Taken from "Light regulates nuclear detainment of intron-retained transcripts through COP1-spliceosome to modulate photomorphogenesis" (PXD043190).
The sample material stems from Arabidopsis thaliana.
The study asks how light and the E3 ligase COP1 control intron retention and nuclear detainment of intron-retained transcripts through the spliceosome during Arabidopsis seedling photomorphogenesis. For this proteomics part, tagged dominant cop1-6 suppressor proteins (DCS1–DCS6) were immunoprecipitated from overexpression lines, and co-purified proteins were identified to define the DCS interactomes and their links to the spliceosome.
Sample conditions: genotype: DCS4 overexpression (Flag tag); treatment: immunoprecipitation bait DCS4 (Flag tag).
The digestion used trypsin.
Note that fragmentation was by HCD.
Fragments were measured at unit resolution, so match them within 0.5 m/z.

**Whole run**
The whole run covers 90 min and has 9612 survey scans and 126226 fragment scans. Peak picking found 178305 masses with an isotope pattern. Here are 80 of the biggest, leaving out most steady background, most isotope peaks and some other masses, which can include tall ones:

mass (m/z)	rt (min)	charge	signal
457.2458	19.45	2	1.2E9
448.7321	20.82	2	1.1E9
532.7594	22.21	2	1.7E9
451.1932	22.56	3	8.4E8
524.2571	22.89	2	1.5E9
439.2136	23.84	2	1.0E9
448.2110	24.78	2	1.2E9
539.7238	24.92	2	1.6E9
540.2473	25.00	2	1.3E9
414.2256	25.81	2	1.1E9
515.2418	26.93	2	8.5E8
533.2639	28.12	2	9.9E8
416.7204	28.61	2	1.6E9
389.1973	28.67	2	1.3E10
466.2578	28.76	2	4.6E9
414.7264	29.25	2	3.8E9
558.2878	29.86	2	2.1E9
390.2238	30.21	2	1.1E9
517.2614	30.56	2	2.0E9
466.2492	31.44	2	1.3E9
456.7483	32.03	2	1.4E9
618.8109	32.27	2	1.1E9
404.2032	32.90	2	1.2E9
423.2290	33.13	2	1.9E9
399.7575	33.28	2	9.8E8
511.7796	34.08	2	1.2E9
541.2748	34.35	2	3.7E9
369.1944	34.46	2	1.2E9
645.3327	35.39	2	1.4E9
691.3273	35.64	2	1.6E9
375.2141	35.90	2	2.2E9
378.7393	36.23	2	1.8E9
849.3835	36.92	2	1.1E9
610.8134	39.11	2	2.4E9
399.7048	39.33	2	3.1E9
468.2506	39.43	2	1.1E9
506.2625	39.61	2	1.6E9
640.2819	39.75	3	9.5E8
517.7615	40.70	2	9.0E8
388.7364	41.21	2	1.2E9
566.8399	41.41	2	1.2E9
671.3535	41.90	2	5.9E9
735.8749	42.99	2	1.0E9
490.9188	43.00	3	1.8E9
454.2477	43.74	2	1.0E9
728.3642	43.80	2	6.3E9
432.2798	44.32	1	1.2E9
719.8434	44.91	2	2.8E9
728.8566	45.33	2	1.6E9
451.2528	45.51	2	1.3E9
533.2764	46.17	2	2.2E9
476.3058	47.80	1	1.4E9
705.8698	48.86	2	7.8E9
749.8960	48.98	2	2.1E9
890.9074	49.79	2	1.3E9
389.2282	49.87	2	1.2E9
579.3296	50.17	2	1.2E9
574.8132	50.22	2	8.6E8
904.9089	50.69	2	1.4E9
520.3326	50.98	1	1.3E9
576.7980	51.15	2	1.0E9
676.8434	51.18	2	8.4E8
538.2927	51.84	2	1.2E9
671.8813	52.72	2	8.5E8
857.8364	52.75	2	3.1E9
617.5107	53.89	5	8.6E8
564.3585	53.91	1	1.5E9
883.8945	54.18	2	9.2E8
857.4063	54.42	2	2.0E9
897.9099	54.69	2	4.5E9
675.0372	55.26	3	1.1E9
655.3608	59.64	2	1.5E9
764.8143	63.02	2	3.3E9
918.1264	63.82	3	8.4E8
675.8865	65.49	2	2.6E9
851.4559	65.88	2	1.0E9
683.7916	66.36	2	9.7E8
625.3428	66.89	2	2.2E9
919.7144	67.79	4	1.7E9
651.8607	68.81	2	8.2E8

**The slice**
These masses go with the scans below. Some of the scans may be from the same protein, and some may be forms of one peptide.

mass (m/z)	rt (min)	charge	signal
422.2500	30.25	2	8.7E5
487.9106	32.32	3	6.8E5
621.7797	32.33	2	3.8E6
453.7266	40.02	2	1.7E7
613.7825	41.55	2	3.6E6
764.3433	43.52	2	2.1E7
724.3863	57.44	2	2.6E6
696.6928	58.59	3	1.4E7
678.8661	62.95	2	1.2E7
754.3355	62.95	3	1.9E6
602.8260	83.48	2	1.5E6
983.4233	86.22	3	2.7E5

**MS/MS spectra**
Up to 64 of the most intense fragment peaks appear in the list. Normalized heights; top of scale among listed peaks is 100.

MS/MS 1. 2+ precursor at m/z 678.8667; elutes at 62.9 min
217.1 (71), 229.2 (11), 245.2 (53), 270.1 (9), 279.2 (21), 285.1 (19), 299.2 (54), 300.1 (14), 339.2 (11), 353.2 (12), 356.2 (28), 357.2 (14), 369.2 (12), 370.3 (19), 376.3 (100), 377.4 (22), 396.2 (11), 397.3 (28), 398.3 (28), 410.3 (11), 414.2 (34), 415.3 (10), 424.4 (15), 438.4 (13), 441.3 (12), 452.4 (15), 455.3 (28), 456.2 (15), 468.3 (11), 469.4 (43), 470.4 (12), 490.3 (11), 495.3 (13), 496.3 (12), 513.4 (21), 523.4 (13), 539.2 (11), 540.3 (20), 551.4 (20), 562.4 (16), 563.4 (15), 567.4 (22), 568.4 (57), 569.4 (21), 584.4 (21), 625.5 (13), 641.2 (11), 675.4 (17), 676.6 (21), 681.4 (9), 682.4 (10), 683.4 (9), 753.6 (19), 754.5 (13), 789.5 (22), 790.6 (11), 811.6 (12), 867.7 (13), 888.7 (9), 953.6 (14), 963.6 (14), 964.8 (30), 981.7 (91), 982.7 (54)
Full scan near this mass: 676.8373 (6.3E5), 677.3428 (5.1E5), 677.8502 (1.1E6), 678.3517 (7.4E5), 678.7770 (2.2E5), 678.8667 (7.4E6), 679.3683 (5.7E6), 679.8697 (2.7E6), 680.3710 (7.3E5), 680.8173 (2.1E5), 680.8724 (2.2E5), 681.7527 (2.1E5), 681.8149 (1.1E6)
Fragment annotation:
ion	m/z
y2	279.2
y3	376.3
y4	490.3
y7	675.4
y9	789.5
y10	888.7
b3	299.2
b4	398.3
b5	469.4
b6	568.4
b7	625.5
b8	682.4
b5-NH3	452.4
b6-NH3	551.4
b12-H2O	963.6
a4	370.3
a5	441.3
a6	540.3
y3 isotope	377.4
b5 isotope	470.4
b6 isotope	569.4
y9 isotope	790.6
Suggested sequence: IGQVAVGGAGGNPFL
Match confidence: 99%
Protein: ATP-dependent zinc metalloprotease FTSH 5, chloroplastic (FTSH5, Q9FH02)

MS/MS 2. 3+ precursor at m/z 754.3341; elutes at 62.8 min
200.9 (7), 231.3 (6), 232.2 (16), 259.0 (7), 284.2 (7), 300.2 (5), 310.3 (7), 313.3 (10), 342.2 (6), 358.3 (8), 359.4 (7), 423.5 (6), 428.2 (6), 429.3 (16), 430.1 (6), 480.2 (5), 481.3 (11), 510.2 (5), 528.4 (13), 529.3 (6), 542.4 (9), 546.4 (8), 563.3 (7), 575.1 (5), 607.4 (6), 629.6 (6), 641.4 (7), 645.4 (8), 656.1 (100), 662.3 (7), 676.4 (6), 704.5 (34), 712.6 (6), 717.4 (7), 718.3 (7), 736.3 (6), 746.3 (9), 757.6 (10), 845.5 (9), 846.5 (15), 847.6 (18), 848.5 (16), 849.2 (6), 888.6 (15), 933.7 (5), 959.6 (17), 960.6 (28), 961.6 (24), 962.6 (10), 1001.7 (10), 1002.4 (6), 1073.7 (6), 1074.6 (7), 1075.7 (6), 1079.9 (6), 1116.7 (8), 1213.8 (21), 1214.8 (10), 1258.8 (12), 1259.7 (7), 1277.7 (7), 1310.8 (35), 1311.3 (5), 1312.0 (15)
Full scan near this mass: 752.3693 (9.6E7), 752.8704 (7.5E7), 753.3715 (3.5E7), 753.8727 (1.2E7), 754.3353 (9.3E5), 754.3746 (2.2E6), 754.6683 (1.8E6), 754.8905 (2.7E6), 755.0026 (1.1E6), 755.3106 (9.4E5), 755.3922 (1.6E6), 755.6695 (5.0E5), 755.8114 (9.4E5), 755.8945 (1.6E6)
Fragment annotation:
ion	m/z
y2	313.3
y3	428.2
y4	542.4
y7	757.6
y9	959.6
b3	300.2
b4	429.3
b5	528.4
b6	641.4
b8	845.5
b9	960.6
b4 isotope	430.1
b5 isotope	529.3
Suggested sequence: VAEEVIFGDENVTTGASNDFM[+15.9949]
Match confidence: 90%
Protein: ATP-dependent zinc metalloprotease FTSH 5, chloroplastic (FTSH5, Q9FH02) (or a close relative)

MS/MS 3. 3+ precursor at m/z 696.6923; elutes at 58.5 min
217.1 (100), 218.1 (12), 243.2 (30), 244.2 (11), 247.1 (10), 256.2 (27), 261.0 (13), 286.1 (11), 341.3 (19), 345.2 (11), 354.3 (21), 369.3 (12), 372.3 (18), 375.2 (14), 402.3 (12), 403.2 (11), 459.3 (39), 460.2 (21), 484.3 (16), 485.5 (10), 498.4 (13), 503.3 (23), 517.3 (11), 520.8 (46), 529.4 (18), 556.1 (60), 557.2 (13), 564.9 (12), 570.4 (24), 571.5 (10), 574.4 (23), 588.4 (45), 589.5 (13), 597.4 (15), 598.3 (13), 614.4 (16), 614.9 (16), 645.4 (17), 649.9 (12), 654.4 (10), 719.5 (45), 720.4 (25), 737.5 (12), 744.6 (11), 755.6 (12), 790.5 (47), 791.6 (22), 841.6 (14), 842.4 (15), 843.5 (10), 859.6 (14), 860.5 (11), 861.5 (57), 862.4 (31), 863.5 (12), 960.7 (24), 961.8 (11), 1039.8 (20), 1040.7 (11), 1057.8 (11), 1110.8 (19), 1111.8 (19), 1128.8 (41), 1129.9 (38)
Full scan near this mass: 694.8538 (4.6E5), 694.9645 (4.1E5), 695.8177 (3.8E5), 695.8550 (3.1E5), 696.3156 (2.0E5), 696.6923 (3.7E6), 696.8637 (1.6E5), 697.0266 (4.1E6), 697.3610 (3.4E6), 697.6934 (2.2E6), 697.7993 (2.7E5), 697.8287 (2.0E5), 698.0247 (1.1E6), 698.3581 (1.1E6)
Fragment annotation:
ion	m/z
y2	217.1
y3	345.2
y4	402.3
y5	459.3
y6	588.4
y7	719.5
y8	790.5
y9	861.5
y10	960.7
b3	256.2
b4	369.3
b5	484.3
b6	597.4
b8	755.6
b11	1057.8
b11 2+	529.4
b12	1128.8
b12 2+	564.9
b13 2+	614.4
b14 2+	649.9
y6-H2O	570.4
b12-H2O 2+	556.1
b8-H2O or y16-H2O 2+	737.5
y6-H2O isotope	571.5
y6 isotope	589.5
y7 isotope	720.4
y8 isotope	791.6
y9 isotope	862.4
y10 isotope	961.8
Suggested sequence: VVGIDLGTTNSAVAAMEGGKPT
Match confidence: 99%
Protein: Heat shock 70 kDa protein 7, chloroplastic (HSP70-7, Q9LTX9) (or a close relative)

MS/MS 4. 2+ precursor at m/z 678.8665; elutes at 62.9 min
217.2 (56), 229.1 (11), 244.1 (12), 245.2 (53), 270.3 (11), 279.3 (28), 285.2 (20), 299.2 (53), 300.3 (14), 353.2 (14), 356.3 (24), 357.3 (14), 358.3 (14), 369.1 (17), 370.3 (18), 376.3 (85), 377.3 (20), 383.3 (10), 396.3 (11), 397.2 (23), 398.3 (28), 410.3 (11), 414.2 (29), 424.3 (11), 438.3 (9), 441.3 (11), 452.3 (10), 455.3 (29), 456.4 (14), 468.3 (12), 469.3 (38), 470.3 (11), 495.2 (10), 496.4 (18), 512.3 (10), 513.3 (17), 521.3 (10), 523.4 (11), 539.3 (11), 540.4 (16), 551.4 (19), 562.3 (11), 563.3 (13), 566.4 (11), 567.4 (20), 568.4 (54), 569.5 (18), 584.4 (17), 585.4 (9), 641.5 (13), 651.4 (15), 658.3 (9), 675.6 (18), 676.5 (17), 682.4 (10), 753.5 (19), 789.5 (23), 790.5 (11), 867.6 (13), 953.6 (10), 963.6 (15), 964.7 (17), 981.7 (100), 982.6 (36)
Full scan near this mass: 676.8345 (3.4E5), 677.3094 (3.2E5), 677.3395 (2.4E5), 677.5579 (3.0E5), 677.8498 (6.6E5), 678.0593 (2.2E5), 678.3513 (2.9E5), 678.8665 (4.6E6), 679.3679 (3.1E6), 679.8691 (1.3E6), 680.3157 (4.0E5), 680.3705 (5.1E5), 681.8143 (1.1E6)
Same precursor as scan 1 and at about the same time. The peaks in common include scan 1's b4, b5, b6, b8, y2, y3, y7 and y9.
Fragment annotation:
ion	m/z
y2	279.3
y3	376.3
y7	675.6
y9	789.5
b3	299.2
b4	398.3
b5	469.3
b6	568.4
b8	682.4
b9	753.5
b11	867.6
b12	981.7
b5-NH3	452.3
b6-NH3	551.4
b12-H2O	963.6
a4	370.3
y3 isotope	377.3
b5 isotope	470.3
b6 isotope	569.5
y9 isotope	790.5
b12 isotope	982.6
Suggested sequence: IGQVAVGGAGGNPFL
Match confidence: 99%
Protein: ATP-dependent zinc metalloprotease FTSH 5, chloroplastic (FTSH5, Q9FH02)

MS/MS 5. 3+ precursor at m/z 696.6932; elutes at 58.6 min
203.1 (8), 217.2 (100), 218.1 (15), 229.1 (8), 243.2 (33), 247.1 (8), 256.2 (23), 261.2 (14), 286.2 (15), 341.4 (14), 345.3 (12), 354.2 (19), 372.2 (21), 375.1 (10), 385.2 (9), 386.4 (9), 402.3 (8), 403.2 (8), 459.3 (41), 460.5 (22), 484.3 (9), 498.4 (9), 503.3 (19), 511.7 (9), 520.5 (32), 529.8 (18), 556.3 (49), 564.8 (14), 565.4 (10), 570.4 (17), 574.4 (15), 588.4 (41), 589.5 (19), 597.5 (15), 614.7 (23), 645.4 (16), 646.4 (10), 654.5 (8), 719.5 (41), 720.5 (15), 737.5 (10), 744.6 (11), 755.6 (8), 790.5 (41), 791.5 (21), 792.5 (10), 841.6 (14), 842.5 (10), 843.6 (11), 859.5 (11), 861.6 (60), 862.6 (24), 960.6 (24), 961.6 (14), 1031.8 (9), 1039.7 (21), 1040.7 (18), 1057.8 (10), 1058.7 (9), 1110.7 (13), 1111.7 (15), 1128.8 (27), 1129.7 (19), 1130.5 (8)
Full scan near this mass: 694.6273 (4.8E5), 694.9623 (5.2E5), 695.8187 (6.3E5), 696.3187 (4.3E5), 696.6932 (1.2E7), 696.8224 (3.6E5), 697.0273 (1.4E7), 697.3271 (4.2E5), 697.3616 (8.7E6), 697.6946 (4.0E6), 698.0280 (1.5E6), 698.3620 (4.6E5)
Same precursor as scan 3 and at about the same time. Shared peaks include scan 3's y3, y4, y5, y6, y7, y8, y9 and y10.
Fragment annotation:
ion	m/z
y2	217.2
y3	345.3
y4	402.3
y5	459.3
y6	588.4
y7	719.5
y8	790.5
y9	861.6
y10	960.6
b3	256.2
b5	484.3
b6	597.5
b7	654.5
b8	755.6
b11	1057.8
b12	1128.8
b13 2+	614.7
y6-H2O	570.4
y9-H2O	843.6
b11-H2O	1039.7
b11-H2O 2+	520.5
b12-H2O	1110.7
a4	341.4
y16-H2O 2+ or b8-H2O	737.5
y6 isotope	589.5
y7 isotope	720.5
y8 isotope	791.5
y9 isotope	862.6
y10 isotope	961.6
b11 isotope	1058.7
b12 isotope	1129.7
Suggested sequence: VVGIDLGTTNSAVAAMEGGKPT
Match confidence: 99%
Protein: Heat shock 70 kDa protein 7, chloroplastic (HSP70-7, Q9LTX9) (or a close relative)

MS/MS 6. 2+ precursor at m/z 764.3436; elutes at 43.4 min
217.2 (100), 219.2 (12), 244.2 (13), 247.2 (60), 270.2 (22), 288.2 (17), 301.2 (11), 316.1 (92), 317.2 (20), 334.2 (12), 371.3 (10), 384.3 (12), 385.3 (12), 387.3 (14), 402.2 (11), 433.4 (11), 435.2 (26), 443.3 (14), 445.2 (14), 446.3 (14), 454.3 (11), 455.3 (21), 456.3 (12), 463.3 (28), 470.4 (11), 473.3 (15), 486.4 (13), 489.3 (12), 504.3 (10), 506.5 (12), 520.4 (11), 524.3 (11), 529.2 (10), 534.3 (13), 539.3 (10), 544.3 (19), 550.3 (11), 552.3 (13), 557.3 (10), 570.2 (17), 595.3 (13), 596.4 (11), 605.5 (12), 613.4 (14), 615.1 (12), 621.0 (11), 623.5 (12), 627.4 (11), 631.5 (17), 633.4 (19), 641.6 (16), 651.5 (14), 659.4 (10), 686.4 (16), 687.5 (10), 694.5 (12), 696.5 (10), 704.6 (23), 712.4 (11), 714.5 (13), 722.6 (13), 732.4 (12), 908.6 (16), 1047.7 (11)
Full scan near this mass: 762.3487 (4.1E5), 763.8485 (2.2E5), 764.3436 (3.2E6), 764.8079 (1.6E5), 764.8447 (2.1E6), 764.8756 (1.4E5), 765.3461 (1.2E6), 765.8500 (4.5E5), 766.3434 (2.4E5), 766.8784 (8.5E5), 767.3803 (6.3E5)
Fragment annotation:
ion	m/z
y2	247.2
y3	334.2
y4	435.2
b2	217.2
b3	316.1
b4	463.3
b5	550.3
b6	651.5
b7	722.6
b9	908.6
b4-H2O	445.2
b6-H2O	633.4
a3	288.2
a6	623.5
Suggested sequence: SEVFSTAADGQTSVE
Match confidence: 99%
Protein: Heat shock 70 kDa protein 7, chloroplastic (HSP70-7, Q9LTX9) (or a close relative)

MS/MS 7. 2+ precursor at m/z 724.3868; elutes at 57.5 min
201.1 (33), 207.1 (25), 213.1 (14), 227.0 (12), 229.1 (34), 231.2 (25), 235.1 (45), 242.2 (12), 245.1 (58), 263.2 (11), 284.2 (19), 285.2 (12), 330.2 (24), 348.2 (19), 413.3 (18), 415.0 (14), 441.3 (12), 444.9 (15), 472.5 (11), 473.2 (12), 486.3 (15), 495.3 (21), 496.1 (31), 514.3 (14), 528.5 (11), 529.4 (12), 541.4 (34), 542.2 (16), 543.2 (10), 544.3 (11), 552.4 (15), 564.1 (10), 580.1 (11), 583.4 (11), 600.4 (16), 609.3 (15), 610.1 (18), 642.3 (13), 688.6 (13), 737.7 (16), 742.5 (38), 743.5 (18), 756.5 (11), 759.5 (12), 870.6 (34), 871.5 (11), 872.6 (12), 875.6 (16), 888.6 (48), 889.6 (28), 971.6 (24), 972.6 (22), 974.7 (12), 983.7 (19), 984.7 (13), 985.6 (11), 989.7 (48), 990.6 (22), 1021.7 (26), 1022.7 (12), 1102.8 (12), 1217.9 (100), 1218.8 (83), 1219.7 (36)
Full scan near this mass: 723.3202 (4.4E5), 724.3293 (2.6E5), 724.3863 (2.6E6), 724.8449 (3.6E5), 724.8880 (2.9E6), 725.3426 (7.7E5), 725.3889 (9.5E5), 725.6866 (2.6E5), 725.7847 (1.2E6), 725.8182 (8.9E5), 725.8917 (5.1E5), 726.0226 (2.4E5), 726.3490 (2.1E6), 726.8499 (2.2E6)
Fragment annotation:
ion	m/z
y2	231.2
y8	875.6
b2	235.1
b3	348.2
b6	688.6
b7	759.5
b8	888.6
b9	989.7
b10	1102.8
b11	1217.9
y4-H2O	441.3
b3-H2O	330.2
b8-H2O	870.6
b9-H2O	971.6
a2	207.1
b8 isotope	889.6
b9 isotope	990.6
b11 isotope	1218.8
Suggested sequence: YALKPDAETLDIV
Match confidence: 99%
Protein: hypothetical protein (At3g17020, A0A384KJY5)

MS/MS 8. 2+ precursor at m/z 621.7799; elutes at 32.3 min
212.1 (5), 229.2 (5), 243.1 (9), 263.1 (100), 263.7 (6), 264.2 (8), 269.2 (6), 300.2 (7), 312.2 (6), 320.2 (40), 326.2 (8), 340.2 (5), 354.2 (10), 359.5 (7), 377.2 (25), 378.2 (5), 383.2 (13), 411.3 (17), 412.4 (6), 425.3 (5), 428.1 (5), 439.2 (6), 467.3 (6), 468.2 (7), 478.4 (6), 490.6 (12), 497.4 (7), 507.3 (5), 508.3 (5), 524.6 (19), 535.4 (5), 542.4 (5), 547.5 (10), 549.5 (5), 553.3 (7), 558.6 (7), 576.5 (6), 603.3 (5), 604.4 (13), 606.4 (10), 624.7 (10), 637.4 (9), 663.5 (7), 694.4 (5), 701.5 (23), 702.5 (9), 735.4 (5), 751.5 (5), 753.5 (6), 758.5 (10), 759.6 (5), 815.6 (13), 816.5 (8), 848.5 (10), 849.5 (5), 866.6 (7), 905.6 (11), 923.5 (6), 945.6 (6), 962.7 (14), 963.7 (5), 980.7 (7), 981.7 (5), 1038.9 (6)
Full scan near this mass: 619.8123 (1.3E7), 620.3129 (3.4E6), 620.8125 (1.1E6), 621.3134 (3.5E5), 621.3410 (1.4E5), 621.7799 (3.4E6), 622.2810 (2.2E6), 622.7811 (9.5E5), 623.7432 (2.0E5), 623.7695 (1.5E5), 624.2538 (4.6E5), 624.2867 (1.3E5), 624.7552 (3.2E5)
Fragment annotation:
ion	m/z
y2	263.1
y3	320.2
y4	377.2
y6	547.5
y7	604.4
y8	701.5
y9	758.5
y10	815.6
b3	243.1
b4	300.2
b8	542.4
b11	753.5
b12	866.6
b13	923.5
b14	980.7
b5-NH3	340.2
b6-NH3	411.3
b7-H2O	467.3
b7-NH3	468.2
b11-H2O	735.4
b12-H2O	848.5
b13-H2O	905.6
b14-H2O	962.7
y4 isotope	378.2
b6-NH3 isotope	412.4
y8 isotope	702.5
y9 isotope	759.6
y10 isotope	816.5
b14-H2O isotope	963.7
b14 isotope	981.7
Suggested sequence: GGQGGAGGPGGLGGPM[+15.9949]
Match confidence: 99%
Protein: ATP-dependent zinc metalloprotease FTSH 5, chloroplastic (FTSH5, Q9FH02)

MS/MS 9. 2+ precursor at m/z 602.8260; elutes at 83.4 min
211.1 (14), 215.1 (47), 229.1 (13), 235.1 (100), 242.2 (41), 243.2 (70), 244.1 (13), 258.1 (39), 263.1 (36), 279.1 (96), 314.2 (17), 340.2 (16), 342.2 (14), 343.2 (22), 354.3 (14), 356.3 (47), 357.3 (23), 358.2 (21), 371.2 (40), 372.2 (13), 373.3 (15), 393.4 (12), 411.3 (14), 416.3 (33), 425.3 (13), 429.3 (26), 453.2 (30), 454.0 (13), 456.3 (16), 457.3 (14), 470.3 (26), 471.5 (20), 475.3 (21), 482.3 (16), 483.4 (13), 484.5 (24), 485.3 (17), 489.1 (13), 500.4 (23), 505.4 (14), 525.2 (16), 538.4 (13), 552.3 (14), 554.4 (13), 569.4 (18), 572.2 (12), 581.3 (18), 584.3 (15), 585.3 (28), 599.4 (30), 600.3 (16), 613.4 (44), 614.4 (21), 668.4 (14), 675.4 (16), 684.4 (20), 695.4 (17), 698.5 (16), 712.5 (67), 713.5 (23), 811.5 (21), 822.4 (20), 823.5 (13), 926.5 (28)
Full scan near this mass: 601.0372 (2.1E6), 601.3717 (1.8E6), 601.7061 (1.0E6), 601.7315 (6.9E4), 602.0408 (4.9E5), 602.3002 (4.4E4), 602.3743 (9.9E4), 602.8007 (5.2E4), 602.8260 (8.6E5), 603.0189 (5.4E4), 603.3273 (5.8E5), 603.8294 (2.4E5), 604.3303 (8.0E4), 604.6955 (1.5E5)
Fragment annotation:
ion	m/z
y2	279.1
b2	243.2
b3	356.3
b4	484.5
b5	613.4
b6	712.5
b7	811.5
b8	926.5
y4-H2O	475.3
b6-NH3	695.4
a2	215.1
a4	456.3
b5 isotope	614.4
b6 isotope	713.5
Suggested sequence: LELQEVVDFL
Match confidence: 98%
Protein: ATP-dependent zinc metalloprotease FTSH 5, chloroplastic (FTSH5, Q9FH02) (or a close relative)

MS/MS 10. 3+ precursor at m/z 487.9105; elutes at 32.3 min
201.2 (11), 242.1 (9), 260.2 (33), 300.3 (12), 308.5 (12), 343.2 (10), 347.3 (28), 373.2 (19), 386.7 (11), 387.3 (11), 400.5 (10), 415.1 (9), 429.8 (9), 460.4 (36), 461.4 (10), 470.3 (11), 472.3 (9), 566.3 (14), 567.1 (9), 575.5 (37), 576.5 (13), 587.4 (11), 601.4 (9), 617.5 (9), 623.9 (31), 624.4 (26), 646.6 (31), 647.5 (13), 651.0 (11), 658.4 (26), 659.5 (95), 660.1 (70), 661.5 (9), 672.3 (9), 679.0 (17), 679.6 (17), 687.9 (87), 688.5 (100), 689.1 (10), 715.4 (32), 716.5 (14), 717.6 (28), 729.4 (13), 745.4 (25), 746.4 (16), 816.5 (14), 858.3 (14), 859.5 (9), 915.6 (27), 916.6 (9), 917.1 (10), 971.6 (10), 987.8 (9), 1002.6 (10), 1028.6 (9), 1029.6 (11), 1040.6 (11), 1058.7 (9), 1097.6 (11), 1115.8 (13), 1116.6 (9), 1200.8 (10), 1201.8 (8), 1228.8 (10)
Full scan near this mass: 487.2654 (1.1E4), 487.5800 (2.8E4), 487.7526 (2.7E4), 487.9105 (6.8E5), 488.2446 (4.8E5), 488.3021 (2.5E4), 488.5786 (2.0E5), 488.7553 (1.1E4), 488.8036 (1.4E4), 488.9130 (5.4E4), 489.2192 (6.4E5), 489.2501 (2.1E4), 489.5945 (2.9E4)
Fragment annotation:
ion	m/z
y2	260.2
y3	347.3
y4	460.4
y5	575.5
y6	646.6
y7	717.6
y10 2+	566.3
y11 2+	623.9
y12 2+	659.5
y13 2+	687.9
b7	745.4
b7 2+	373.2
b8	816.5
b10	1002.6
b11	1115.8
b13 2+	658.4
b5-NH3	470.3
b11-H2O	1097.6
y4 isotope	461.4
y5 isotope	576.5
y6 isotope	647.5
b7 isotope	746.4
b11 isotope	1116.6
Suggested sequence: SGADREEAADLSLK
Match confidence: 99%
Protein: 14-3-3-like protein GF14 omicron (GRF11, Q9S9Z8)

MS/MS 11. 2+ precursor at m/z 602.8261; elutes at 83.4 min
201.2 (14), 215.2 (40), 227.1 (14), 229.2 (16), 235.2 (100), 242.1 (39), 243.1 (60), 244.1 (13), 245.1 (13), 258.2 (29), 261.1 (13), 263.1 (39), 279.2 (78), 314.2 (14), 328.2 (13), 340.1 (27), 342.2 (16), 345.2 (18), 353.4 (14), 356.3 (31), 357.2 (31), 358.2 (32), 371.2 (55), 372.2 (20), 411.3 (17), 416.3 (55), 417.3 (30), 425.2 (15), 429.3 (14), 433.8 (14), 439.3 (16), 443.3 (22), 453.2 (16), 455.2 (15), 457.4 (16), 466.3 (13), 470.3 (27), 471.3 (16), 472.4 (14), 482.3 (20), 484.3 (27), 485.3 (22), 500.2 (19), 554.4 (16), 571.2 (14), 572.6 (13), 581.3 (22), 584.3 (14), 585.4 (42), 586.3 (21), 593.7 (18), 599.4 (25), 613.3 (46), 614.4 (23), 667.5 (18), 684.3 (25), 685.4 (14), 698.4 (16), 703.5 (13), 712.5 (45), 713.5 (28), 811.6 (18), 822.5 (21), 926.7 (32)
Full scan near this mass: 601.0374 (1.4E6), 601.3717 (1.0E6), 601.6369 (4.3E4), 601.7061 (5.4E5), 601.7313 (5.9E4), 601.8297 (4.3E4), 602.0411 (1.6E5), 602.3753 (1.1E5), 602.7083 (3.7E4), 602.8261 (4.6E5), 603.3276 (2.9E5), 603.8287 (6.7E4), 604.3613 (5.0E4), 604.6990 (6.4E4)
The same precursor as scan 9 and at about the same time. Recurring here: that scan's b2, b3, b4, b5, b6, b7, b8 and y2.
Fragment annotation:
ion	m/z
y2	279.2
b2	243.1
b3	356.3
b4	484.3
b5	613.3
b6	712.5
b7	811.6
b8	926.7
y2-H2O	261.1
b4-H2O	466.3
a2	215.2
a3	328.2
b5 isotope	614.4
Suggested sequence: LELQEVVDFL
Match confidence: 99%
Protein: ATP-dependent zinc metalloprotease FTSH 5, chloroplastic (FTSH5, Q9FH02) (or a close relative)

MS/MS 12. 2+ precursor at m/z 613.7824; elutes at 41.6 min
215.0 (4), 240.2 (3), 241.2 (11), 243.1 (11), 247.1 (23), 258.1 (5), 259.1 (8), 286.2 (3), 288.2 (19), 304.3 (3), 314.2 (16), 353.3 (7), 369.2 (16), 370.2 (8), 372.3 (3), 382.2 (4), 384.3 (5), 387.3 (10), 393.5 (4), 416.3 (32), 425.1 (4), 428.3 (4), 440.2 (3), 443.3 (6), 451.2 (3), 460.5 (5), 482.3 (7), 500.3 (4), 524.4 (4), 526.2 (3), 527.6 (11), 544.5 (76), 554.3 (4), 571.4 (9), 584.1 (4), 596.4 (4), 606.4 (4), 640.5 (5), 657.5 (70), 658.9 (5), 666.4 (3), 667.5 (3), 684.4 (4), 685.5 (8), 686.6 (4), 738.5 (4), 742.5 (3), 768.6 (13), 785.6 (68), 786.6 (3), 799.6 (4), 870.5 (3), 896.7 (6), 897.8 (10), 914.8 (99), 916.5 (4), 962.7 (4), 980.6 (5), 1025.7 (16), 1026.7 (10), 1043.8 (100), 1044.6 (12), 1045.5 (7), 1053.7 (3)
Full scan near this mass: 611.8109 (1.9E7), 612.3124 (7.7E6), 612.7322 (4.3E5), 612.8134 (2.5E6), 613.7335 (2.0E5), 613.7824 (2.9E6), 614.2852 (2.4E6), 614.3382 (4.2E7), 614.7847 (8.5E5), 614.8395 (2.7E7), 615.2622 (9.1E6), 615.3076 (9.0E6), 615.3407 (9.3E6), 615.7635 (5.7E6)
Against scan 8, the neutral mass is about 15.99 Da lighter. Shared peaks include that scan's b3 and b14. Shifted by that mass: that scan's y2 to 247.1, y3 to 304.3, y8 to 685.5, y9 to 742.5.
Fragment annotation:
ion	m/z
y2	247.1
y3	304.3
y8	685.5
y9	742.5
y11	870.5
b3	243.1
b6	428.3
b14	980.6
y3-H2O	286.2
a3	215.0
y8 isotope	686.6
Suggested sequence: GGQGGAGGPGGLGGPM
Match confidence: 60%
Protein: ATP-dependent zinc metalloprotease FTSH 5, chloroplastic (FTSH5, Q9FH02), if the peptide is right

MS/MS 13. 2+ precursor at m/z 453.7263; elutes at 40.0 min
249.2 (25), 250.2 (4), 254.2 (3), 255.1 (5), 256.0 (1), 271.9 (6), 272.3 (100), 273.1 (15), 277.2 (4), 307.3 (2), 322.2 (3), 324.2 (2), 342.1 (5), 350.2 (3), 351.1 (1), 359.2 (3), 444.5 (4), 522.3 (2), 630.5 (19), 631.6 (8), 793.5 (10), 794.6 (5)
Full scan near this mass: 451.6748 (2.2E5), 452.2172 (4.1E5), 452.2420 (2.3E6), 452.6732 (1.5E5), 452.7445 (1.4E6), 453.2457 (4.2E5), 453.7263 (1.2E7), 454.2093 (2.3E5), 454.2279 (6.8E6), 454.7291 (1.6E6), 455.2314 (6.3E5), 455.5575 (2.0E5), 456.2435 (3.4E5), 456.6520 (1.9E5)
Fragment annotation:
ion	m/z
y2	272.3
y4	444.5
y5	630.5
y6	793.5
b2	277.2
y2-H2O	254.2
y2-NH3	255.1
a2	249.2
y5 isotope	631.6
y6 isotope	794.6
Suggested sequence: IYWGDPR
Match confidence: 99%
Protein: hypothetical protein (At3g17020, A0A384KJY5)

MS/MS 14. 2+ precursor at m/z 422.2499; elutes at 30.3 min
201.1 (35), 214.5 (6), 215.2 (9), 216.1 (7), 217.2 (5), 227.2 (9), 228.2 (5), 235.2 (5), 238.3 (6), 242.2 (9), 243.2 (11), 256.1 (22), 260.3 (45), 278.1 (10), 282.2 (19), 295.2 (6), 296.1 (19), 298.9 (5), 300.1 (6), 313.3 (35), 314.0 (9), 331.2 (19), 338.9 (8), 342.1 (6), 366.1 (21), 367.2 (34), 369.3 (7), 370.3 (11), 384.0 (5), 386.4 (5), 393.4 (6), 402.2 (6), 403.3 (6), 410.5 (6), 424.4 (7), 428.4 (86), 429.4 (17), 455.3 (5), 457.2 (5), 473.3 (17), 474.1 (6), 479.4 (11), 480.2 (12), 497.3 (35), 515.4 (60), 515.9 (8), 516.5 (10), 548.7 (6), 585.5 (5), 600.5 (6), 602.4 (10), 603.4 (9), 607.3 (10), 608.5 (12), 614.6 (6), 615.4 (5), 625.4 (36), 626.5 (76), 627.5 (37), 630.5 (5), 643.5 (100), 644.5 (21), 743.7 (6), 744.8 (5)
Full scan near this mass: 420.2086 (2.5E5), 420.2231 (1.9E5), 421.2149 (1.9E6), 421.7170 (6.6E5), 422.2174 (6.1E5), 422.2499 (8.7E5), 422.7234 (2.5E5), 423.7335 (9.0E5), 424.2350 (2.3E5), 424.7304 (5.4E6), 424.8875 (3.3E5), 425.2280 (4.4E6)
Fragment annotation:
ion	m/z
y2	260.3
y3	331.2
y4	428.4
y5	515.4
y6	643.5
b2	201.1
y2-H2O	242.2
y2-NH3	243.2
y3-H2O	313.3
y4 isotope	429.4
y6 isotope	644.5
Suggested sequence: SLQSPALK
Match confidence: 80%
Protein: Protein SWOLLEN 1 (SWO1, F4JP43), if the peptide is right

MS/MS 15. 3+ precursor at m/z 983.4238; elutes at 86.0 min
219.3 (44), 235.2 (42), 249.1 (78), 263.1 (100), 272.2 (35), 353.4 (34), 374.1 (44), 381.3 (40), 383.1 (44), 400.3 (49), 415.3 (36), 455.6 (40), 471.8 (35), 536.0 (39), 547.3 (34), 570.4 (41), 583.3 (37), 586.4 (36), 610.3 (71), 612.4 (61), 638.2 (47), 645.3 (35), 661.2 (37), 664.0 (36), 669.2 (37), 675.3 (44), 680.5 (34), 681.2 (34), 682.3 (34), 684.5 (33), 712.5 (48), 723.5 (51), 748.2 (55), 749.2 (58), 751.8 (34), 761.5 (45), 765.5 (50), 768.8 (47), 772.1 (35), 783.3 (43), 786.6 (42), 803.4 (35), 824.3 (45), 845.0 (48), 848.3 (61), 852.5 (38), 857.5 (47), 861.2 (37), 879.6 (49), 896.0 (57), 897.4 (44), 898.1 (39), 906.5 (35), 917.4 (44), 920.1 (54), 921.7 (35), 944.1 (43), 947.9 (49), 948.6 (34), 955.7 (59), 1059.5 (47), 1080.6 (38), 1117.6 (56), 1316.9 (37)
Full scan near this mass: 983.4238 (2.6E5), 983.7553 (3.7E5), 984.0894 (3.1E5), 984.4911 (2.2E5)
Fragment annotation:
ion	m/z
y3	381.3
y7	681.2
y15 2+	761.5
b6	675.3
b16 2+	857.5
Suggested sequence: DSRNTTASDM[+15.9949]ESDESAENRGPGSGVSFK with an M+1 precursor
Match confidence: 50%
Protein: Protein SWOLLEN 1 (SWO1, F4JP43), if the peptide is right

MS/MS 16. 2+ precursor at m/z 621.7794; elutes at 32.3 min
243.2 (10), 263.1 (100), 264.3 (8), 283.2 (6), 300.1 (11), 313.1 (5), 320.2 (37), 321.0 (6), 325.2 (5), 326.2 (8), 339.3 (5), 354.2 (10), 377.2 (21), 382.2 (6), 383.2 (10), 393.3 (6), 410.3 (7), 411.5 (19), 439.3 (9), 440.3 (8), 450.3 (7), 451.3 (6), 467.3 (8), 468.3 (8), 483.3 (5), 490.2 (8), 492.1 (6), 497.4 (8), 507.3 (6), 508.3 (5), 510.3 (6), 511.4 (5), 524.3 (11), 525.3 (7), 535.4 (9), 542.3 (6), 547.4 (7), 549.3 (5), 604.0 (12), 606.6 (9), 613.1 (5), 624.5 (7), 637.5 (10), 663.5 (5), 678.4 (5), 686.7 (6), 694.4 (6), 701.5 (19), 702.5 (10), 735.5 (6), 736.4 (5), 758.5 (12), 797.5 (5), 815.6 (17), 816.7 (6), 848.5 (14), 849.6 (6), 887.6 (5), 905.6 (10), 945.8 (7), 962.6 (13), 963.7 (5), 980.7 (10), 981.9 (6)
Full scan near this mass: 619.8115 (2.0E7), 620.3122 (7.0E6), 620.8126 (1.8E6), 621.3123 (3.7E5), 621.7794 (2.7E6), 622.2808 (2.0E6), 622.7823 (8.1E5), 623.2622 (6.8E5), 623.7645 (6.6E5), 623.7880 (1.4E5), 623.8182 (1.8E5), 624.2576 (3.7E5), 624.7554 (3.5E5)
Same precursor as scan 8 and at about the same time. Recurring here: that scan's b14, y2, y3, y4, y6, y8, y9 and y10.
Fragment annotation:
ion	m/z
y2	263.1
y3	320.2
y4	377.2
y5	490.2
y6	547.4
y8	701.5
y9	758.5
y10	815.6
b3	243.2
b4	300.1
b8	542.3
b14	980.7
b4-NH3	283.2
b5-H2O	339.3
b6-H2O	410.3
b7-H2O	467.3
b8-H2O	524.3
b10-H2O	678.4
b11-H2O	735.5
b12-H2O	848.5
b13-H2O	905.6
b14-H2O	962.6
y8 isotope	702.5
y10 isotope	816.7
b14-H2O isotope	963.7
Suggested sequence: GGQGGAGGPGGLGGPM[+15.9949]
Match confidence: 99%
Protein: ATP-dependent zinc metalloprotease FTSH 5, chloroplastic (FTSH5, Q9FH02)

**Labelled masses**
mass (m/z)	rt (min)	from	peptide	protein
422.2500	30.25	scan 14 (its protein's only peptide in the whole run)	SLQSPALK (uncertain)	SWO1, if the peptide is right (rests on one peptide)
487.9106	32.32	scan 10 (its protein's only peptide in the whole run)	SGADREEAADLSLK	GRF11 (rests on one peptide)
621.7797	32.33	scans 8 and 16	GGQGGAGGPGGLGGPM[+15.9949]	FTSH5
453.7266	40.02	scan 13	IYWGDPR	hypothetical protein (A0A384KJY5)
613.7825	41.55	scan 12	GGQGGAGGPGGLGGPM (uncertain)	FTSH5, if the peptide is right
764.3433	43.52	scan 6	SEVFSTAADGQTSVE	HSP70-7 (or a close relative)
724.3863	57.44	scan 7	YALKPDAETLDIV	hypothetical protein (A0A384KJY5)
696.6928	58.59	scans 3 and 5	VVGIDLGTTNSAVAAMEGGKPT	HSP70-7 (or a close relative)
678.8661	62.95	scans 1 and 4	IGQVAVGGAGGNPFL	FTSH5
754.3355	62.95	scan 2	VAEEVIFGDENVTTGASNDFM[+15.9949]	FTSH5 (or a close relative)
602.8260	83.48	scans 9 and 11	LELQEVVDFL	FTSH5 (or a close relative)
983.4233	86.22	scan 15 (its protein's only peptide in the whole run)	DSRNTTASDM[+15.9949]ESDESAENRGPGSGVSFK with an M+1 precursor (uncertain)	SWO1, if the peptide is right (rests on one peptide)

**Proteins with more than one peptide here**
- Scans 1, 2, 4, 8, 9, 11 and 16: 4 peptides of ATP-dependent zinc metalloprotease FTSH 5, chloroplastic (FTSH5, Q9FH02). These scans cover residues 215-230, 260-269, 575-595 and 614-628 of its 704 residues. 2 of the peptides could also come from a close relative. Scan 12 may belong here too.
- Scans 3, 5 and 6: 2 peptides of Heat shock 70 kDa protein 7, chloroplastic (HSP70-7, Q9LTX9). These scans cover residues 80-101 and 494-508 of its 718 residues. Each could also come from a close relative.
- Scans 7 and 13: 2 peptides of hypothetical protein (At3g17020, A0A384KJY5). These scans cover residues 78-90 and 105-111 of its 163 residues.